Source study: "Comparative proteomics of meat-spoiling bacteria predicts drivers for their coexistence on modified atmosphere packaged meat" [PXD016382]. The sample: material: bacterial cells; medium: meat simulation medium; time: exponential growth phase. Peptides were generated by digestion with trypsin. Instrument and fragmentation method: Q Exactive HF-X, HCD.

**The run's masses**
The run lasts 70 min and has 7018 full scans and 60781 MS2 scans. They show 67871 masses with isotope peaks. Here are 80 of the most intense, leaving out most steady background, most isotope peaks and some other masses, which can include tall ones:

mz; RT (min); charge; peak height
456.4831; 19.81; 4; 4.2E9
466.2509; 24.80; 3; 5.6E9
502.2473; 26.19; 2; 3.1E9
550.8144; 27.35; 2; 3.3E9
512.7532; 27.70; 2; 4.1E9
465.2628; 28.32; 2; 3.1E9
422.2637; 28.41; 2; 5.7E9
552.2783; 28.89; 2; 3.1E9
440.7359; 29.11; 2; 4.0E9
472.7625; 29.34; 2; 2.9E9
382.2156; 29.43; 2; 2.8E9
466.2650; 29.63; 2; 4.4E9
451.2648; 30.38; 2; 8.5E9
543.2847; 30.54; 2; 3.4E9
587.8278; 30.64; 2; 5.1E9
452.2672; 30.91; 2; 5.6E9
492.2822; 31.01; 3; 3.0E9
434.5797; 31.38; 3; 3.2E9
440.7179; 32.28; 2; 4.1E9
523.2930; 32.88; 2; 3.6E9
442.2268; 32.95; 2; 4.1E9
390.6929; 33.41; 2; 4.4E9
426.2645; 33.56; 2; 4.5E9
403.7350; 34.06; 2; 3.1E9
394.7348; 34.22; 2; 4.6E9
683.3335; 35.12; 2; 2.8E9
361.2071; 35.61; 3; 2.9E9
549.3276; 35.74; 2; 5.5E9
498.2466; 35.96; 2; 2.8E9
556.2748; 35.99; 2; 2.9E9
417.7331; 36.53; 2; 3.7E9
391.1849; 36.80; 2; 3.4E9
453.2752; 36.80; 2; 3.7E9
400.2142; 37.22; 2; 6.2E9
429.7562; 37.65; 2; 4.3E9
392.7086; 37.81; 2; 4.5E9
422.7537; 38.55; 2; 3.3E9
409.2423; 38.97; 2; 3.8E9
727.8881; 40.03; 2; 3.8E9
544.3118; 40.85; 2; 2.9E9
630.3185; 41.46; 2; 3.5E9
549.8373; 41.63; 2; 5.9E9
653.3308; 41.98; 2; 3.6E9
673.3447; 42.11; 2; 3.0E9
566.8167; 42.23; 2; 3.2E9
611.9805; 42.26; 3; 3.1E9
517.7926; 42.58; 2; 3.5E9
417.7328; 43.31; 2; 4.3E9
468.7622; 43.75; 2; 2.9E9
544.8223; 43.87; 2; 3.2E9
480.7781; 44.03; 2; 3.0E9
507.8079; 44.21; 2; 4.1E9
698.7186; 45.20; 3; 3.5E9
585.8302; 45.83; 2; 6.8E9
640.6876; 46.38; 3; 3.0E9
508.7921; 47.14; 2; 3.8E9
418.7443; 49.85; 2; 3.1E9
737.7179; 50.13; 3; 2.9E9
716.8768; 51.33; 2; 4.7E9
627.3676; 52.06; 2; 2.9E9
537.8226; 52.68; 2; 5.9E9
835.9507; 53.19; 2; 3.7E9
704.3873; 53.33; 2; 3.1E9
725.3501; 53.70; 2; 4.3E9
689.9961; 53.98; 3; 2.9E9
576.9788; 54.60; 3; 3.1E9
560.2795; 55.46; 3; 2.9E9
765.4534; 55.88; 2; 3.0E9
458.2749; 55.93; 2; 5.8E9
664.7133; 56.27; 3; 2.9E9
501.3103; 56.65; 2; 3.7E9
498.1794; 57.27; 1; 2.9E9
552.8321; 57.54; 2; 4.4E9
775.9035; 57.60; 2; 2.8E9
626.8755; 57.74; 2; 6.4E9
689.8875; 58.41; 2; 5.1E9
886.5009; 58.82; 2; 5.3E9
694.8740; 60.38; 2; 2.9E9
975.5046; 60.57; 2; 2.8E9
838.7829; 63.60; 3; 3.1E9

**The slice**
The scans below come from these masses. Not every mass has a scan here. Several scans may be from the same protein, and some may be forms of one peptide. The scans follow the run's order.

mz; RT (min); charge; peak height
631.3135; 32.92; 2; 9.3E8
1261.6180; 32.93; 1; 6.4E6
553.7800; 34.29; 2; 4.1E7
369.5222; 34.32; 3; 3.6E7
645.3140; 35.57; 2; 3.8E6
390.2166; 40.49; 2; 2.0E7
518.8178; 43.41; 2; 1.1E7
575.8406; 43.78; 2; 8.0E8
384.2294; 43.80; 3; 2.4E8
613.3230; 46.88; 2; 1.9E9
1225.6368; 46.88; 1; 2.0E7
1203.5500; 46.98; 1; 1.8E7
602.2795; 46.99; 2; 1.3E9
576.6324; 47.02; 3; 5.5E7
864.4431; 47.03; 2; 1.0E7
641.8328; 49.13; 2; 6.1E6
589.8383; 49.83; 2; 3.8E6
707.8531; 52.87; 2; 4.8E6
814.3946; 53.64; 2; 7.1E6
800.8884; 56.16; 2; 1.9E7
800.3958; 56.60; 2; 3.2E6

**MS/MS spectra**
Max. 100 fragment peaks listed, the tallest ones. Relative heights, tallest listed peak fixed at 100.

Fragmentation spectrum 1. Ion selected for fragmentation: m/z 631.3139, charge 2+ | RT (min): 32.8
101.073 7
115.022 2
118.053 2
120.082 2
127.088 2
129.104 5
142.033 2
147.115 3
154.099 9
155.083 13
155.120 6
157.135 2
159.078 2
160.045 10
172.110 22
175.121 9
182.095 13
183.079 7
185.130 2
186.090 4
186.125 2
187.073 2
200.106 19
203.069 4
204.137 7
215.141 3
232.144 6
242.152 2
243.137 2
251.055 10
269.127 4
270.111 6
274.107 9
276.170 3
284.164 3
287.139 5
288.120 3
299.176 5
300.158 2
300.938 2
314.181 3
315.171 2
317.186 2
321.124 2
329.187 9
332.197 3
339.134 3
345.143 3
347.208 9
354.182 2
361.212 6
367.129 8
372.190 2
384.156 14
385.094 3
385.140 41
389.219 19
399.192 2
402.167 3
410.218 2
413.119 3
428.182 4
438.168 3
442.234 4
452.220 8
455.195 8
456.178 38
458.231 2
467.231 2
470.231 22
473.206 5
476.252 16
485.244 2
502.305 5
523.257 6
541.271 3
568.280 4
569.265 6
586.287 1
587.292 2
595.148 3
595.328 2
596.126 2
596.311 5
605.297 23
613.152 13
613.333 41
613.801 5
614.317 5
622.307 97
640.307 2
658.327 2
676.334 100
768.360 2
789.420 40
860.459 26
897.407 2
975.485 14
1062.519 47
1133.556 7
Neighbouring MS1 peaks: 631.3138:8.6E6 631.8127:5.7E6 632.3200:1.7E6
Candidates:
* QASDAIAEEATR (99%)
From: Small ribosomal subunit protein uS2 (rpsB, A0ABS7V4V1)
Ions assigned:
mz,ion
101.073,a1
157.135,int(AI-CO)
159.078,int(AS)
172.110,a2
175.121,y1
182.095,b2-H2O
183.079,b2-NH3
185.130,int(AI)
187.073,int(DA)
200.106,b2
203.069,int(SD)
269.127,b3-H2O
270.111,b3-NH3
274.107,int(ASD)
276.170,y2
287.139,b3
300.158,int(DAI)
345.143,int(ASDA)
347.208,y3
384.156,b4-H2O
385.140,b4-NH3
402.167,b4
455.195,b5-H2O
456.178,b5-NH3
473.206,b5
476.252,y4
568.280,b6-H2O
569.265,b6-NH3
586.287,b6
587.292,y5-H2O
605.297,y5
622.307,parent-H2O^2
640.307,b7-NH3
658.327,y6-H2O
676.334,y6
768.360,b8-H2O
789.420,y7
860.459,y8
897.407,b9-H2O
975.485,y9
1062.519,y10
1133.556,y11

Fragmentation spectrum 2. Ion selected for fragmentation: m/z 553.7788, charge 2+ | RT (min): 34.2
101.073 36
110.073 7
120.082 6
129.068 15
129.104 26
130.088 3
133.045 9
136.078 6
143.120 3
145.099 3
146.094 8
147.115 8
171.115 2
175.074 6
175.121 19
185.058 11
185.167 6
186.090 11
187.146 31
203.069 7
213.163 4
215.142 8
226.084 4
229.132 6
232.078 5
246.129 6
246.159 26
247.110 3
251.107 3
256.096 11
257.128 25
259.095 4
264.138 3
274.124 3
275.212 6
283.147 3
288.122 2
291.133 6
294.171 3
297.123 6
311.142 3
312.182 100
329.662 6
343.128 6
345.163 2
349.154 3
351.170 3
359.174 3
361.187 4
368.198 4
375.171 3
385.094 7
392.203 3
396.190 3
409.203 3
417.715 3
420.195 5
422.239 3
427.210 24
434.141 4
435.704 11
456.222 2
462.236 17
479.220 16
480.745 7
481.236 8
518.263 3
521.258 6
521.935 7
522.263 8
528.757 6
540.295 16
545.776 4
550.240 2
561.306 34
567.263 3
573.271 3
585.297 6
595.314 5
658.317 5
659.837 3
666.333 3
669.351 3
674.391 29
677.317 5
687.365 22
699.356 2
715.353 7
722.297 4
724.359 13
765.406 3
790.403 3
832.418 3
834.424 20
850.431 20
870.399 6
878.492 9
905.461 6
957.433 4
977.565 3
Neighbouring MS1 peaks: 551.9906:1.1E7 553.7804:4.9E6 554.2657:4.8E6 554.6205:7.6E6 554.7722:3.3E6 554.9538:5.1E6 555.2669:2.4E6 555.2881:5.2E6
Candidates:
* AGQYFIN[Deamidated]HR (99%)
From: Small ribosomal subunit protein uS2 (rpsB, A0ABS7V4V1)
Ions assigned:
mz,ion
101.073,a2
110.073,H immonium
120.082,F immonium
129.068,b2
136.078,Y immonium
175.121,y1
229.132,a3
257.128,b3
294.171,y2-H2O
312.182,y2
349.154,int(GQY)
409.203,y3-H2O
420.195,b4
427.210,y3
481.236,y7-NH3^2
518.263,y8^2
540.295,y4
550.240,b5-NH3
567.263,b5
687.365,y5
850.431,y6

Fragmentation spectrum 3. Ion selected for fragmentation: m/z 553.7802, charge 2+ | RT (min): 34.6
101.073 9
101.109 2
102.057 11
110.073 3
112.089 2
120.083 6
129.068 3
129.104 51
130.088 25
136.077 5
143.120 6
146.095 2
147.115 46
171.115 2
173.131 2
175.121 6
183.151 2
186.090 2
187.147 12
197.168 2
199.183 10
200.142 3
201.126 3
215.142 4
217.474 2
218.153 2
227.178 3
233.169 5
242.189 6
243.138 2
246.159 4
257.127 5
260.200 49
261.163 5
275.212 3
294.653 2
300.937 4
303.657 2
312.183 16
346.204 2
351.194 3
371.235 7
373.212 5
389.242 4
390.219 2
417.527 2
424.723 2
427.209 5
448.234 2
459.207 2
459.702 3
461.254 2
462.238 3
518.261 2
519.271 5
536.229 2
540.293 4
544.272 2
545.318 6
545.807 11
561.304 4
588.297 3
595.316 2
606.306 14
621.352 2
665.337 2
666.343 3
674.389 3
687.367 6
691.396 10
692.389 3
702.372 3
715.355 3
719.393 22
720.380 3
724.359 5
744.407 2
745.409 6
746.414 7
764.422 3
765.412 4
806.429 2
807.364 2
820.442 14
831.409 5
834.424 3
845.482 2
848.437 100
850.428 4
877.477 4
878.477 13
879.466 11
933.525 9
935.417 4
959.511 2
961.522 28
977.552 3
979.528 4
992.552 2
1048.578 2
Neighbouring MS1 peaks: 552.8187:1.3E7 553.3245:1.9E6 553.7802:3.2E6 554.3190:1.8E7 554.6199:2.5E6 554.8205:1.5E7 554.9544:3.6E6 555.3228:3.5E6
The same precursor as scan 2 and at about the same time. The peaks in common include scan 2's b3, y1, y2, y3, y4, y5, y6 and y8^2.
Candidates:
* AGQYFIN[Deamidated]HR (90%)
From: Small ribosomal subunit protein uS2 (rpsB, A0ABS7V4V1)
Ions assigned:
mz,ion
101.073,a2
110.073,H immonium
112.089,R-NH3 immonium
120.083,F immonium
129.068,b2
136.077,Y immonium
175.121,y1
257.127,b3
312.183,y2
427.209,y3
518.261,y8^2
540.293,y4
687.367,y5
850.428,y6

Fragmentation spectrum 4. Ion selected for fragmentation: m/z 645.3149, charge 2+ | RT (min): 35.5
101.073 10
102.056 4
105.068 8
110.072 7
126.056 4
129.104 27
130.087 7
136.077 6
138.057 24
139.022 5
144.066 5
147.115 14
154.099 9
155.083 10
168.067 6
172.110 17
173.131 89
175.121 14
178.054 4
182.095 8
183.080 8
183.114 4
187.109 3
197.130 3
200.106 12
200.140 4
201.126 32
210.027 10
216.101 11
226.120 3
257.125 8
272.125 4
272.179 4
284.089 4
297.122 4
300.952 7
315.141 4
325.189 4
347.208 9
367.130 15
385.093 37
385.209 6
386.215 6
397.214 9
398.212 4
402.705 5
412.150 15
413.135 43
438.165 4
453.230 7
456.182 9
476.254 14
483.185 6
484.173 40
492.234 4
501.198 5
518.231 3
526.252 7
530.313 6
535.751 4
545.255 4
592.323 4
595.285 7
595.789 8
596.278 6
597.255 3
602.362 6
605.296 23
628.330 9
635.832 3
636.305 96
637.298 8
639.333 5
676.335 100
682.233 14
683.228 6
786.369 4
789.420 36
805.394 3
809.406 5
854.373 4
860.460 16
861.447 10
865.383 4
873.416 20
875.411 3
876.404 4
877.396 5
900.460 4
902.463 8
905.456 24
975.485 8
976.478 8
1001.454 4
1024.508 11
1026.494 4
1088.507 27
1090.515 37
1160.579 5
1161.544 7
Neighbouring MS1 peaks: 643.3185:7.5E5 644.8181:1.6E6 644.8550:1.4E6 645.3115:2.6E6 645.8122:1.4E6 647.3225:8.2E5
Against scan 1, the neutral mass is about 28.00 Da heavier. Shared peaks include scan 1's y1, y3, y4, y5, y6, y7, y8 and y9. Shifted by that mass: that scan's b5 to 501.198, y10 to 1090.515, y11 to 1161.544.
Candidates:
* QAS[Formyl]DAIAEEATR (90%)
From: Small ribosomal subunit protein uS2 (rpsB, A0ABS7V4V1)
Ions assigned:
mz,ion
101.073,a1
102.056,E immonium
172.110,a2
175.121,y1
182.095,b2-H2O
183.080,b2-NH3
200.106,b2
297.122,b3-H2O
347.208,y3
412.150,b4-H2O
413.135,b4-NH3
476.254,y4
483.185,b5-H2O
484.173,b5-NH3
501.198,b5
596.278,b6-H2O
597.255,b6-NH3
605.296,y5
636.305,parent-H2O^2
676.335,y6
789.420,y7
860.460,y8
975.485,y9
1090.515,y10
1161.544,y11

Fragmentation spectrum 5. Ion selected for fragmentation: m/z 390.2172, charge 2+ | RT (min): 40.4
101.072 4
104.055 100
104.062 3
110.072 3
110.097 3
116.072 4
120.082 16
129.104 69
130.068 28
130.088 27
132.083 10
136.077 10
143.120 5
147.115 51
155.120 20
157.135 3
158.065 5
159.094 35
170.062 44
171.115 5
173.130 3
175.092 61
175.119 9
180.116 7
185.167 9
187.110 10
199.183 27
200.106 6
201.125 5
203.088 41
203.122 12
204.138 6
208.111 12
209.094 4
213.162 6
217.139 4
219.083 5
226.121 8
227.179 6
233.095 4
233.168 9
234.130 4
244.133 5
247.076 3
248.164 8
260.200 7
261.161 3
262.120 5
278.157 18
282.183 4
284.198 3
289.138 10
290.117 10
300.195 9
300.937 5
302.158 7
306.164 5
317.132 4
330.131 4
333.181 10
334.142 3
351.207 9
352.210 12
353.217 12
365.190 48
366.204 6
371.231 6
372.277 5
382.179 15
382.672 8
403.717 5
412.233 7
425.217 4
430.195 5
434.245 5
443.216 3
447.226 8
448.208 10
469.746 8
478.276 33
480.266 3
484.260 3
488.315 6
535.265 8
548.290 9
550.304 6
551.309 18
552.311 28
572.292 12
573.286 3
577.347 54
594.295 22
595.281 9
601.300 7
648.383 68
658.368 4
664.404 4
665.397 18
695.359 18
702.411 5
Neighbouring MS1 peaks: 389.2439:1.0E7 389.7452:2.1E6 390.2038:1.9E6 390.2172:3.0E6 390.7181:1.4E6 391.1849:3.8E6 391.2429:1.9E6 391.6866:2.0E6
Candidates:
* MAVISMK (99%)
From: Small ribosomal subunit protein uS2 (rpsB, A0ABS7V4V1)
Ions assigned:
mz,ion
104.055,M immonium
129.104,y1-H2O
130.088,y1-NH3
147.115,y1
175.092,a2
203.088,b2
278.157,y2
282.183,int(VIS-H2O)
284.198,int(AVI)
300.195,int(VIS)
302.158,b3
365.190,y3
371.231,int(AVIS)
478.276,y4
577.347,y5
648.383,y6

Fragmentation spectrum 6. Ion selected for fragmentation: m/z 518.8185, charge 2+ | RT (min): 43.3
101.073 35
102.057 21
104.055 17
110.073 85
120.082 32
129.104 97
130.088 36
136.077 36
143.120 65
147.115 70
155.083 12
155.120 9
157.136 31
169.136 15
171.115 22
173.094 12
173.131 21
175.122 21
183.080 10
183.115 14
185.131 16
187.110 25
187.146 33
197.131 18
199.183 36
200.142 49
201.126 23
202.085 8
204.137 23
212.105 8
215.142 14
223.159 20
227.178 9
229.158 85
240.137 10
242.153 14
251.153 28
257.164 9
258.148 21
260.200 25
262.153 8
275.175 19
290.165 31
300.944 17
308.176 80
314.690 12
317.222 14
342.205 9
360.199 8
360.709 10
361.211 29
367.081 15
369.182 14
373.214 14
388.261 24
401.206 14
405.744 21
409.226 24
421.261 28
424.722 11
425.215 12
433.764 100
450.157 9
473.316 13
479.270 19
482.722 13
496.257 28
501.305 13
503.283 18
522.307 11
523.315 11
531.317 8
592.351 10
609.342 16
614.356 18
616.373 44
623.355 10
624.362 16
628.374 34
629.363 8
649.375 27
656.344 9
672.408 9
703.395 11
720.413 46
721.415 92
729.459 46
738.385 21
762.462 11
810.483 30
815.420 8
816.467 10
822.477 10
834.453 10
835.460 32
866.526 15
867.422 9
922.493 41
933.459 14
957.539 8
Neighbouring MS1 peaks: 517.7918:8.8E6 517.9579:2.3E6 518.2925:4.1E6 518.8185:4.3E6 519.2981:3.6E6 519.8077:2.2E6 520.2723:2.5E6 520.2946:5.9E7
Candidates:
* GIHIIDLQK (99%)
From: Small ribosomal subunit protein uS2 (rpsB, A0ABS7V4V1)
Ions assigned:
mz,ion
101.073,Q immonium
110.073,H immonium
129.104,y1-H2O
130.088,y1-NH3
143.120,a2
147.115,y1
171.115,b2
257.164,y2-H2O
258.148,y2-NH3
275.175,y2
290.165,b3-H2O
308.176,b3
342.205,int(IID)
388.261,y3
421.261,b4
433.764,y7^2
479.270,int(HIID)
616.373,y5
649.375,b6
729.459,y6
762.462,b7
866.526,y7

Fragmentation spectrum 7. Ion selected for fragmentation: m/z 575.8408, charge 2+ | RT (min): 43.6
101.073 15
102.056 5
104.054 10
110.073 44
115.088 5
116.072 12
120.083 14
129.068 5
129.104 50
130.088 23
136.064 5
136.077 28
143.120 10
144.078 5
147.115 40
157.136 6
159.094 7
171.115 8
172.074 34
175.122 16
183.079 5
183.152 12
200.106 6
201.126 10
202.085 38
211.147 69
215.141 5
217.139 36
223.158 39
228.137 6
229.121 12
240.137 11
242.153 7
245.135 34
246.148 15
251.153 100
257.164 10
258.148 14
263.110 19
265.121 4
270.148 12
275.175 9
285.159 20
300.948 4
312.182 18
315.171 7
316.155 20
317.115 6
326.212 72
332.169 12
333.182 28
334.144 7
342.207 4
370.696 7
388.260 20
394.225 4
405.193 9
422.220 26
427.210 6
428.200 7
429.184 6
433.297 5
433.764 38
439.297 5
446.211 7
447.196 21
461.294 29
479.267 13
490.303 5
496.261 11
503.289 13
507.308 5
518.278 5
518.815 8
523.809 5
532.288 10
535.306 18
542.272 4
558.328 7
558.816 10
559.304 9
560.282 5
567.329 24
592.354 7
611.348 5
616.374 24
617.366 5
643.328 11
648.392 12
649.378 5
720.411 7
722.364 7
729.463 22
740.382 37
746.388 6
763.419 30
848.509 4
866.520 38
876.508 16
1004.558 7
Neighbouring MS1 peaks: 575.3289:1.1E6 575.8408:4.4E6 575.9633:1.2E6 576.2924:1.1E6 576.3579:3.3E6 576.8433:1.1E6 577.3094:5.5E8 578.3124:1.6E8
Against scan 6, this peptide measures about 114.04 Da heavier. Shared peaks include that scan's y1, y2, y3, y5, y6, y7 and y7^2. Shifted by that mass: that scan's b2 to 285.159 (b3 here), b3 to 422.220 (b4 here), b4 to 535.306 (b5 here), b6 to 763.419 (b7 here), b7 to 876.508 (b8 here).
Candidates:
* NGIHIIDLQK (99%)
From: Small ribosomal subunit protein uS2 (rpsB, A0ABS7V4V1)
Ions assigned:
mz,ion
101.073,Q immonium
110.073,H immonium
129.104,y1-H2O
130.088,y1-NH3
144.078,a2
147.115,y1
172.074,b2
257.164,a3
258.148,y2-NH3
275.175,y2
285.159,b3
342.207,int(IID)
388.260,y3
394.225,a4
405.193,b4-NH3
422.220,b4
433.764,y7^2
479.267,int(HIID)
490.303,y8^2
503.289,y4
507.308,a5
518.278,b5-NH3
518.815,y9^2
535.306,b5
567.329,parent-NH3^2
616.374,y5
648.392,b6
729.463,y6
746.388,b7-NH3
763.419,b7
848.509,y7-H2O
866.520,y7
876.508,b8
1004.558,b9

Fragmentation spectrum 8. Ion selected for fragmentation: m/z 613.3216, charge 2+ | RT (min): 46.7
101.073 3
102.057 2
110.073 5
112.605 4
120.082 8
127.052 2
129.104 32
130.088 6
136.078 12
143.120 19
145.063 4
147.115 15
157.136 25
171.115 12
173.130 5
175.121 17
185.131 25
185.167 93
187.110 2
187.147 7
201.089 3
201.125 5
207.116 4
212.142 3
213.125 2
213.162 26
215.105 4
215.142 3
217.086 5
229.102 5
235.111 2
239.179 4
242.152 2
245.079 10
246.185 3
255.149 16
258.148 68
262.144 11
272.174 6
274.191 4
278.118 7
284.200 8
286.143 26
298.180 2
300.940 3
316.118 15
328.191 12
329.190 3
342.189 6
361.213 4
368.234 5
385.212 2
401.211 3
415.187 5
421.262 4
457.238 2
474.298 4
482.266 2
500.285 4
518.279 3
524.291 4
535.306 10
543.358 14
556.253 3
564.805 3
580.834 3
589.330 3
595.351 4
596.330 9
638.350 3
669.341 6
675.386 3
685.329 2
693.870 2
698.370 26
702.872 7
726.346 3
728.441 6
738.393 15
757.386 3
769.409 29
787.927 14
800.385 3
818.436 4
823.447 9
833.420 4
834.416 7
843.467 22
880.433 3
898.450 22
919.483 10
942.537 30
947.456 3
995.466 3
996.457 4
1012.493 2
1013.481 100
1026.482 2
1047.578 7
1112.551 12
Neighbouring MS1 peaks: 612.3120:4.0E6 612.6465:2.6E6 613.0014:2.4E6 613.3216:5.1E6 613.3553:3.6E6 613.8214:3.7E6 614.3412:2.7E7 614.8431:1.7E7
Candidates:
* LVDEAYNFVR (99%)
From: Small ribosomal subunit protein uS2 (rpsB, A0ABS7V4V1)
Ions assigned:
mz,ion
102.057,E immonium
120.082,F immonium
136.078,Y immonium
175.121,y1
185.167,a2
213.162,b2
274.191,y2
316.118,int(DEA)
328.191,b3
385.212,y6^2
415.187,int(VDEA)
421.262,y3
457.238,b4
518.279,y4-NH3
535.306,y4
698.370,y5
769.409,y6
898.450,y7
995.466,y8-H2O
996.457,y8-NH3
1013.481,y8
1112.551,y9

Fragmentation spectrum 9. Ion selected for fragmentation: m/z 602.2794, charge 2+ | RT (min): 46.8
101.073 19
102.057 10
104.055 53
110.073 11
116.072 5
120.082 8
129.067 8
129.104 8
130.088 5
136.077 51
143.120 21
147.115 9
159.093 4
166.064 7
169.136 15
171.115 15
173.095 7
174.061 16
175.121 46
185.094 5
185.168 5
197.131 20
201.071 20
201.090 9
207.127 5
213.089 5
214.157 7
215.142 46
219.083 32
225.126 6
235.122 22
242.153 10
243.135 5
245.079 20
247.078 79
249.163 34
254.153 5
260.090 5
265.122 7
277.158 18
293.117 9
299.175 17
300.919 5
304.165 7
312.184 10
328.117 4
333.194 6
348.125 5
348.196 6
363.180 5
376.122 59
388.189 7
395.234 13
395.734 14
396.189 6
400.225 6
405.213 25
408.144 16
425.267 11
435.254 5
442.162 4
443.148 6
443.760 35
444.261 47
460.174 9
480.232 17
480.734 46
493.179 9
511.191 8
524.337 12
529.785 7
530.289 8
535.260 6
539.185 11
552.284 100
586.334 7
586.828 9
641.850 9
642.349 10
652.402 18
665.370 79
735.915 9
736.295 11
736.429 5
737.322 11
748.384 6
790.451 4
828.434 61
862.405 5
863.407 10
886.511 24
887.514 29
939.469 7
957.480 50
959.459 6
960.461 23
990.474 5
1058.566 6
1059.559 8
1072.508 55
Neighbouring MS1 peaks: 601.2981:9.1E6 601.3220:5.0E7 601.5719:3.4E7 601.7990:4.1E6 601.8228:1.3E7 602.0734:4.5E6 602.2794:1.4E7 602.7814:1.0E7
Candidates:
* MDEYIFTER (99%)
From: Small ribosomal subunit protein uS2 (rpsB, A0ABS7V4V1)
Ions assigned:
mz,ion
102.057,E immonium
104.055,M immonium
120.082,F immonium
136.077,Y immonium
175.121,y1
219.083,a2
245.079,int(DE)
247.078,b2
265.122,int(EY-CO)
293.117,int(EY)
304.165,y2
348.125,a3
376.122,b3
388.189,y3-NH3
405.213,y3
408.144,int(DEY)
511.191,a4
535.260,y4-NH3
539.185,b4
552.284,y4
665.370,y5
828.434,y6
939.469,y7-H2O
957.480,y7
1072.508,y8
Likely interfering peptide: YLAESGDPVGLQIGDPHQVIHR (4+, m/z 601.07): b2 277.158, y2 312.184, b3 348.196, y3 425.267, y4 524.337, y7 886.511, y9 1058.566

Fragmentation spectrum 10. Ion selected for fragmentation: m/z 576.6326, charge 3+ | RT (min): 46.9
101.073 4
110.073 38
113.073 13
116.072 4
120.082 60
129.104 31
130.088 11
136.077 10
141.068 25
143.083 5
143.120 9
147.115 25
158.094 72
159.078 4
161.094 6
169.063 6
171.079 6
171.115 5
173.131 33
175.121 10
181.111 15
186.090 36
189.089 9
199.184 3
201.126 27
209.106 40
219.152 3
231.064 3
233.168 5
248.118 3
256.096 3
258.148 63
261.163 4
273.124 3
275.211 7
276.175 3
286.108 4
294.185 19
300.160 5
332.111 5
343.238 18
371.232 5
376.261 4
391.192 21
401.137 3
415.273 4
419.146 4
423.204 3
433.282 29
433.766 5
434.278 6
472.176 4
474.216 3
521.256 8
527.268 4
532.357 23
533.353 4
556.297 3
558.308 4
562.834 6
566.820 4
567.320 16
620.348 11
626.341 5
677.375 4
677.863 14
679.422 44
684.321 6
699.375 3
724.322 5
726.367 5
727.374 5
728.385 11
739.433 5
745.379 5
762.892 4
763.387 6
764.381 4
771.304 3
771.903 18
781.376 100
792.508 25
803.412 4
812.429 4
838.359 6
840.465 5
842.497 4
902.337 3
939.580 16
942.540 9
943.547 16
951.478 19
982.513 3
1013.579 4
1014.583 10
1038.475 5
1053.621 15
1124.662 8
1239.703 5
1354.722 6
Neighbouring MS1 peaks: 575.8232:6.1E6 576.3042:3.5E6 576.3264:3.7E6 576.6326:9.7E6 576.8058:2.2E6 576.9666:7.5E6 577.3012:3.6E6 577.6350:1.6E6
Candidates:
* NASTDDANFLFVGTKK (99%)
From: Small ribosomal subunit protein uS2 (rpsB, A0ABS7V4V1)
Ions assigned:
mz,ion
120.082,F immonium
129.104,y1-H2O
130.088,y1-NH3
147.115,y1
158.094,a2
169.063,b2-NH3
186.090,b2
256.096,b3-NH3
258.148,int(VGT)
273.124,b3
275.211,y2
332.111,int(TDD)
376.261,y3
415.273,y4-H2O
419.146,int(STDD)
433.282,y4
472.176,b5-NH3
532.357,y5
562.834,y10^2
620.348,y11^2
677.863,y12^2
679.422,y6
728.385,y13^2
762.892,y14-H2O^2
763.387,y14-NH3^2
771.304,b8-H2O
771.903,y14^2
792.508,y7
939.580,y8
1053.621,y9
1124.662,y10
1354.722,y12

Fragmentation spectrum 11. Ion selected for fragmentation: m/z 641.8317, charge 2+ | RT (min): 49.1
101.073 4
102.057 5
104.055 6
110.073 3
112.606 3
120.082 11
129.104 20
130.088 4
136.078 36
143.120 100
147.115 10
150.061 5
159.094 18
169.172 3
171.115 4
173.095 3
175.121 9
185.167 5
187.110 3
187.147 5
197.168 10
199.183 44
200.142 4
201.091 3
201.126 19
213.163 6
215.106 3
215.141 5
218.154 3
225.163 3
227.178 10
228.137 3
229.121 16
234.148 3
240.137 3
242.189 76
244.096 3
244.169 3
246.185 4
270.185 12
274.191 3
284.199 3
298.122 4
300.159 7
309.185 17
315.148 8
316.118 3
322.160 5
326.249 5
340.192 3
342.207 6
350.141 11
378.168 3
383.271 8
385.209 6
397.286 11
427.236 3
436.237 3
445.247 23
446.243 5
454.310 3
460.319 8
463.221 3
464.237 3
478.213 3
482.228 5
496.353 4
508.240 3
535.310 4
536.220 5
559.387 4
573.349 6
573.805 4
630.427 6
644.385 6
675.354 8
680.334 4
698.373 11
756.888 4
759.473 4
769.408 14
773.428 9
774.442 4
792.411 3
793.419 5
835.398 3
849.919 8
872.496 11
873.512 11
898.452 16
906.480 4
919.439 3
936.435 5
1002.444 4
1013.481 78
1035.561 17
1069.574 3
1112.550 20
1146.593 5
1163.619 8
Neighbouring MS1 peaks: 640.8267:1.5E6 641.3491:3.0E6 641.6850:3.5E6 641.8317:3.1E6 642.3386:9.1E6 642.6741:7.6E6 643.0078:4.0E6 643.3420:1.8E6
Relative to scan 8, this peptide measures about 57.02 Da heavier. The peaks in common include scan 8's y1, y2, y4, y5, y6, y7, y8 and y9. Moved by the same mass: that scan's b2 to 270.185, b3 to 385.209.
Candidates:
* [Carbamidomethyl]-LVDEAYNFVR (85%)
From: Small ribosomal subunit protein uS2 (rpsB, A0ABS7V4V1)
Ions assigned:
mz,ion
102.057,E immonium
120.082,F immonium
136.078,Y immonium
143.120,a1
171.115,b1
173.095,int(EA-CO)
175.121,y1
187.110,int(VD-CO)
201.091,int(EA)
215.106,int(VD)
242.189,a2
270.185,b2
274.191,y2
316.118,int(DEA)
385.209,b3
535.310,y4
698.373,y5
769.408,y6
898.452,y7
1013.481,y8
1112.550,y9

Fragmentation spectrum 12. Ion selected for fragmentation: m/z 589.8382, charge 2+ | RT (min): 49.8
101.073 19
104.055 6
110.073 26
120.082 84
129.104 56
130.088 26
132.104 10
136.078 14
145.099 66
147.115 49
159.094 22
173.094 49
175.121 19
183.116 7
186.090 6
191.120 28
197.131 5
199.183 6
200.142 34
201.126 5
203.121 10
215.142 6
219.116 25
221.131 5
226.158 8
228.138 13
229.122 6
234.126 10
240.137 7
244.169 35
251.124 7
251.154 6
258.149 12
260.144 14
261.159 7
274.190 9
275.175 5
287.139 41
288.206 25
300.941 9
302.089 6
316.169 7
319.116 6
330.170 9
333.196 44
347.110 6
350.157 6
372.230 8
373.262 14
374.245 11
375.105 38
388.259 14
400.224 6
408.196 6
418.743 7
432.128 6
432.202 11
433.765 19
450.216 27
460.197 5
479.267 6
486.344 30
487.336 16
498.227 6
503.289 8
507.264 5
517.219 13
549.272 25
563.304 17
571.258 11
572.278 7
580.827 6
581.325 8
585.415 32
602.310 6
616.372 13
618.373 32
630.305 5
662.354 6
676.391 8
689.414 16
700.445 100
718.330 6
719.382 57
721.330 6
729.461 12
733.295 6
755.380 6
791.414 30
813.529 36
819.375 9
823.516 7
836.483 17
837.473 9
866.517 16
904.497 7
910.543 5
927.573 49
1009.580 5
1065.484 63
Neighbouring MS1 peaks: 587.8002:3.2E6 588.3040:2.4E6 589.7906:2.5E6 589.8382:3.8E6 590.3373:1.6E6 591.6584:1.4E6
Against scan 7, this peptide measures about 27.99 Da heavier. The peaks in common include that scan's y1, y2, y3, y4, y5, y6, y7 and y7^2. Shifted by that mass: scan 7's b4 to 450.216, b5 to 563.304, b6 to 676.391, b7 to 791.414, b8 to 904.497.
Candidates:
* [Formyl]-NGIHIIDLQK (70%)
From: Small ribosomal subunit protein uS2 (rpsB, A0ABS7V4V1), if the peptide is right
Ions assigned:
mz,ion
101.073,Q immonium
110.073,H immonium
129.104,y1-H2O
130.088,y1-NH3
147.115,y1
258.149,y2-NH3
275.175,y2
388.259,y3
432.202,b4-H2O
433.765,y7^2
450.216,b4
503.289,y4
563.304,b5
580.827,parent-H2O^2
581.325,parent-NH3^2
616.372,y5
676.391,b6
729.461,y6
791.414,b7
866.517,y7
904.497,b8

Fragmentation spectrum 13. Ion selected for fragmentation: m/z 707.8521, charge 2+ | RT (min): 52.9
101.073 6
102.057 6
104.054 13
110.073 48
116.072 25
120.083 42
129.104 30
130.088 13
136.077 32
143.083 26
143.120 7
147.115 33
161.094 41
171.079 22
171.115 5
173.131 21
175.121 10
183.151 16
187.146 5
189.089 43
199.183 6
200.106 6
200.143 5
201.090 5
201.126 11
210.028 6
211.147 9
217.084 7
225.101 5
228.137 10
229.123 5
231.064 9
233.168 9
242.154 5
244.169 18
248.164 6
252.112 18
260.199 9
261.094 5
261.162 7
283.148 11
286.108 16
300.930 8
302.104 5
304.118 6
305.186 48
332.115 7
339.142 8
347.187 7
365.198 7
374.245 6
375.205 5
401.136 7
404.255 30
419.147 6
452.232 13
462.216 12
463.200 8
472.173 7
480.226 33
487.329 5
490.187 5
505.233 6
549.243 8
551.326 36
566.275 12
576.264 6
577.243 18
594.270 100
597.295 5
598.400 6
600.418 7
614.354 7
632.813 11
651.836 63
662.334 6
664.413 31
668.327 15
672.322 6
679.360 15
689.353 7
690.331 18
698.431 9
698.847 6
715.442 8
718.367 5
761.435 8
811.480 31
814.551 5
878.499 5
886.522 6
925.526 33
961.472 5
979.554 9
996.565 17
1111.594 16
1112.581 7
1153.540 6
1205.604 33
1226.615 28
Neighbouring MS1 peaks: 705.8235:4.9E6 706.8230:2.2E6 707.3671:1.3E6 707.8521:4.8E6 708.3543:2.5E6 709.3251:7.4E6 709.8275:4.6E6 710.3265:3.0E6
Candidates:
* STDDANFLFVGTK (99%)
From: Small ribosomal subunit protein uS2 (rpsB, A0ABS7V4V1)
Ions assigned:
mz,ion
120.083,F immonium
129.104,y1-H2O
130.088,y1-NH3
147.115,y1
161.094,a2
171.079,b2-H2O
189.089,b2
248.164,y2
286.108,b3-H2O
302.104,int(DDA)
304.118,b3
305.186,y3
332.115,int(TDD)
375.205,int(NFL)
401.136,b4-H2O
404.255,y4
419.147,b4
472.173,b5-H2O
490.187,b5
551.326,y5
664.413,y6
698.847,parent-H2O^2
811.480,y7
925.526,y8
996.565,y9
1111.594,y10
1226.615,y11

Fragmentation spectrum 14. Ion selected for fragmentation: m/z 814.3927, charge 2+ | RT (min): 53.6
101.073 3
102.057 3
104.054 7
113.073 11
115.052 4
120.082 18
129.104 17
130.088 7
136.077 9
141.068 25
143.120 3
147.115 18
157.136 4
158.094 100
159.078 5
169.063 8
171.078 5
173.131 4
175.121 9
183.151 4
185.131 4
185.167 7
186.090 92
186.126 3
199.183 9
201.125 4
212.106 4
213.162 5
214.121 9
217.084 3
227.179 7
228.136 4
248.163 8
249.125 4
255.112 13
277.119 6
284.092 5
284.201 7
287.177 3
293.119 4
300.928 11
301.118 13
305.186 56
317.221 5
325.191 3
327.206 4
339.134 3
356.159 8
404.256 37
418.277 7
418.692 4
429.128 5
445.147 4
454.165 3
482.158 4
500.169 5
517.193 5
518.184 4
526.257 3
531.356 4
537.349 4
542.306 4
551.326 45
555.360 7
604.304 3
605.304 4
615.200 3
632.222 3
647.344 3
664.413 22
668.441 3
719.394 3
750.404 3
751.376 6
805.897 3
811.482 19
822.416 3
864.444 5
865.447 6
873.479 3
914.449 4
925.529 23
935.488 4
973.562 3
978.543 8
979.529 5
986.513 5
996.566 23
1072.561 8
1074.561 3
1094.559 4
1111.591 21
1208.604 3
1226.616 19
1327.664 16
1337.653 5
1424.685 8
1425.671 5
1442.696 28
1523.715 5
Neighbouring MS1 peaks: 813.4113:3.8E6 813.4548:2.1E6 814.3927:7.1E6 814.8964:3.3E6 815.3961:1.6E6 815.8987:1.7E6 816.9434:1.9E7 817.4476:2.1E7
Relative to scan 13, the neutral mass is about 213.08 Da heavier. The peaks in common include that scan's y4, y5, y6, y7, y8, y9, y10 and y11. Shifted by that mass: scan 13's b3 to 517.193 (b5 here), b4 to 632.222 (b6 here).
Candidates:
* NAS[Formyl]TDDANFLFVGTK (90%)
From: Small ribosomal subunit protein uS2 (rpsB, A0ABS7V4V1)
Ions assigned:
mz,ion
120.082,F immonium
129.104,y1-H2O
130.088,y1-NH3
141.068,int(GT-H2O)
147.115,y1
158.094,a2
159.078,int(GT)
169.063,b2-NH3
186.090,b2
217.084,int(S[Formyl]T)
248.163,y2
284.092,b3-NH3
287.177,y3-H2O
301.118,b3
305.186,y3
404.256,y4
500.169,b5-NH3
517.193,b5
551.326,y5
605.304,y11-NH3^2
615.200,b6-NH3
632.222,b6
664.413,y6
811.482,y7
925.529,y8
979.529,y9-NH3
996.566,y9
1094.559,y10-NH3
1111.591,y10
1208.604,y11-H2O
1226.616,y11
1327.664,y12
1424.685,y13-H2O
1425.671,y13-NH3
1442.696,y13

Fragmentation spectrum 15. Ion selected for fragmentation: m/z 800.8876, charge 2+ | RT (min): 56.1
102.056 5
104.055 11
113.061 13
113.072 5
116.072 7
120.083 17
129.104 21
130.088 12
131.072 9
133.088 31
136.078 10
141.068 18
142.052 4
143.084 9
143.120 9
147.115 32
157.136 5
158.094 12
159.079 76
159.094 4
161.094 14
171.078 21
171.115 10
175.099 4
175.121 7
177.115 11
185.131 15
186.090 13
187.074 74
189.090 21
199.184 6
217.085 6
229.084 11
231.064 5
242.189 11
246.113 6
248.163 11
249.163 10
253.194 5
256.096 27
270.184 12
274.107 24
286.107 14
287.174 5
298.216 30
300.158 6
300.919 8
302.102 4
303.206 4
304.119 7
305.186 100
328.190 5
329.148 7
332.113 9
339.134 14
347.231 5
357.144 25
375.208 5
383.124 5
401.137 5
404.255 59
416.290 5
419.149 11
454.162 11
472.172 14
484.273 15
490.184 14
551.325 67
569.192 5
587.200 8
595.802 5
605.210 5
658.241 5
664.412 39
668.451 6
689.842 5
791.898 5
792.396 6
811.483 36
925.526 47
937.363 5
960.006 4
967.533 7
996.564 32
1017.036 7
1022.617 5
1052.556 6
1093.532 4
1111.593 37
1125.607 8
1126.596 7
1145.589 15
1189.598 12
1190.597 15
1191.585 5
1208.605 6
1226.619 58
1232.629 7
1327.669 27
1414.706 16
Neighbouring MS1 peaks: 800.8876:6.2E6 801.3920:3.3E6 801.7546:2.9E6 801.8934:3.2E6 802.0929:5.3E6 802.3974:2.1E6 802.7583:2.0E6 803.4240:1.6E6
Against scan 14, the neutral mass is about 27.01 Da lighter. Recurring here: that scan's y5, y6, y7, y8, y9, y10, y11 and y12. Shifted by that mass: that scan's b3 to 274.107, b5 to 490.184, b6 to 605.210.
Candidates:
* N[Deamidated]ASTDDANFLFVGTK (98%)
From: Small ribosomal subunit protein uS2 (rpsB, A0ABS7V4V1)
Ions assigned:
mz,ion
120.083,F immonium
129.104,y1-H2O
130.088,y1-NH3
147.115,y1
158.094,int(AN-CO)
159.079,a2
161.094,int(ST-CO)
171.078,int(ST-H2O)
186.090,int(AN)
187.074,b2
189.090,int(ST)
217.085,int(TD)
231.064,int(DD)
246.113,a3
248.163,y2
256.096,b3-H2O
274.107,b3
286.107,int(STD-H2O)
287.174,y3-H2O
302.102,int(DDA)
304.119,int(STD)
305.186,y3
332.113,int(TDD)
357.144,b4-H2O
375.208,int(NFL)
404.255,y4
419.149,int(STDD)
472.172,b5-H2O
490.184,b5
551.325,y5
587.200,b6-H2O
605.210,b6
658.241,b7-H2O
664.412,y6
811.483,y7
925.526,y8
937.363,b9
996.564,y9
1111.593,y10
1208.605,y11-H2O
1226.619,y11
1327.669,y12
1414.706,y13

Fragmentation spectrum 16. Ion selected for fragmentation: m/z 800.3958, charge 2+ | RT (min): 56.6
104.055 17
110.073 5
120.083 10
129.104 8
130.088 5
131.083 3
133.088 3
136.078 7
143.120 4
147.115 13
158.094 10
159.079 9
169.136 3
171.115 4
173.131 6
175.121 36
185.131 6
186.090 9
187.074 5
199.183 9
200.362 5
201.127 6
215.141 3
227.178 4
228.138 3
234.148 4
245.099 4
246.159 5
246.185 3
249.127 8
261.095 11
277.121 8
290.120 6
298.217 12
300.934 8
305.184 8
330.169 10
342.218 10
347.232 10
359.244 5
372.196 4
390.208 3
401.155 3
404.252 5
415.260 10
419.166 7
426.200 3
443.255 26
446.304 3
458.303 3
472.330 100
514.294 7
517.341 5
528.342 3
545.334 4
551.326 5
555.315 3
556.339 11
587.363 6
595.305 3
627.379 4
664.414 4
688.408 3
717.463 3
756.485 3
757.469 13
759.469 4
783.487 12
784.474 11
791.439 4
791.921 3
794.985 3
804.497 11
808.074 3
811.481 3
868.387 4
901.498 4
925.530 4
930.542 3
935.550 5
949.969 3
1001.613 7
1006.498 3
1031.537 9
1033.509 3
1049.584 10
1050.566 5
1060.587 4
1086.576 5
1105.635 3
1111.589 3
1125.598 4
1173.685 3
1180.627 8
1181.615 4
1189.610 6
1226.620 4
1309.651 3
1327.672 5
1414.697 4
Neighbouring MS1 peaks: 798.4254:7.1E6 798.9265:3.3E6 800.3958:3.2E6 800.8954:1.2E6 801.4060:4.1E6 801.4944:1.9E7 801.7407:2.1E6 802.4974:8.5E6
Relative to scan 15, the neutral mass is about 0.98 Da lighter. Recurring here: scan 15's y5, y6, y7, y8, y10, y11, y12 and y13. Shifted by that mass: that scan's b2 to 186.090.
Candidates:
* NASTDDANFLFVGTK (90%)
From: Small ribosomal subunit protein uS2 (rpsB, A0ABS7V4V1)
Ions assigned:
mz,ion
120.083,F immonium
129.104,y1-H2O
130.088,y1-NH3
147.115,y1
158.094,a2
186.090,b2
305.184,y3
404.252,y4
551.326,y5
664.414,y6
811.481,y7
925.530,y8
1111.589,y10
1226.620,y11
1309.651,y12-H2O
1327.672,y12
1414.697,y13
Likely interfering peptide: SAMEMNMSTVAVTVK (2+, m/z 799.88): b2 159.079, y2 246.185, b3 290.120, y3 347.232, b4 419.166, y4 446.304, y5 517.341, y7 717.463, y8 804.497, y10 1049.584, y11 1180.627

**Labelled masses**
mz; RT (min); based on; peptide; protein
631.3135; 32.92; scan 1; QASDAIAEEATR; rpsB
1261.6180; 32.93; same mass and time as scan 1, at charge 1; QASDAIAEEATR; rpsB
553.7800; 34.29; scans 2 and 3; AGQYFIN[Deamidated]HR; rpsB
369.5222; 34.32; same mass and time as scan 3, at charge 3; AGQYFIN[Deamidated]HR; rpsB
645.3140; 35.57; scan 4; QAS[Formyl]DAIAEEATR; rpsB
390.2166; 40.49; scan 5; MAVISMK; rpsB
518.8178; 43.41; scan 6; GIHIIDLQK; rpsB
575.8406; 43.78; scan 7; NGIHIIDLQK; rpsB
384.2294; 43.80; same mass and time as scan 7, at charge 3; NGIHIIDLQK; rpsB
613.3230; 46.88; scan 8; LVDEAYNFVR; rpsB
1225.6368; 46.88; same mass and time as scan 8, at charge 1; LVDEAYNFVR; rpsB
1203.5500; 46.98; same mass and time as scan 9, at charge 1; MDEYIFTER; rpsB
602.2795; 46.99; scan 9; MDEYIFTER; rpsB
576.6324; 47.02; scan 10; NASTDDANFLFVGTKK; rpsB
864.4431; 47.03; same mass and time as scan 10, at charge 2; NASTDDANFLFVGTKK; rpsB
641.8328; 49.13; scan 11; [Carbamidomethyl]-LVDEAYNFVR; rpsB
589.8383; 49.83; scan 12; [Formyl]-NGIHIIDLQK (uncertain); rpsB, if the peptide is right
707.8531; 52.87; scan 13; STDDANFLFVGTK; rpsB
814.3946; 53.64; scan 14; NAS[Formyl]TDDANFLFVGTK; rpsB
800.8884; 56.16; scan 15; N[Deamidated]ASTDDANFLFVGTK; rpsB
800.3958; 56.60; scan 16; NASTDDANFLFVGTK; rpsB

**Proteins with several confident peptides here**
- Scans 1, 2, 3, 4, 5, 6, 7, 8, 9, 10, 11, 13, 14, 15 and 16: 10 peptides of Small ribosomal subunit protein uS2 (rpsB, A0ABS7V4V1). These scans cover residues 1-7, 27-45 and 49-95 of its 259 residues. Scan 12 may belong here too.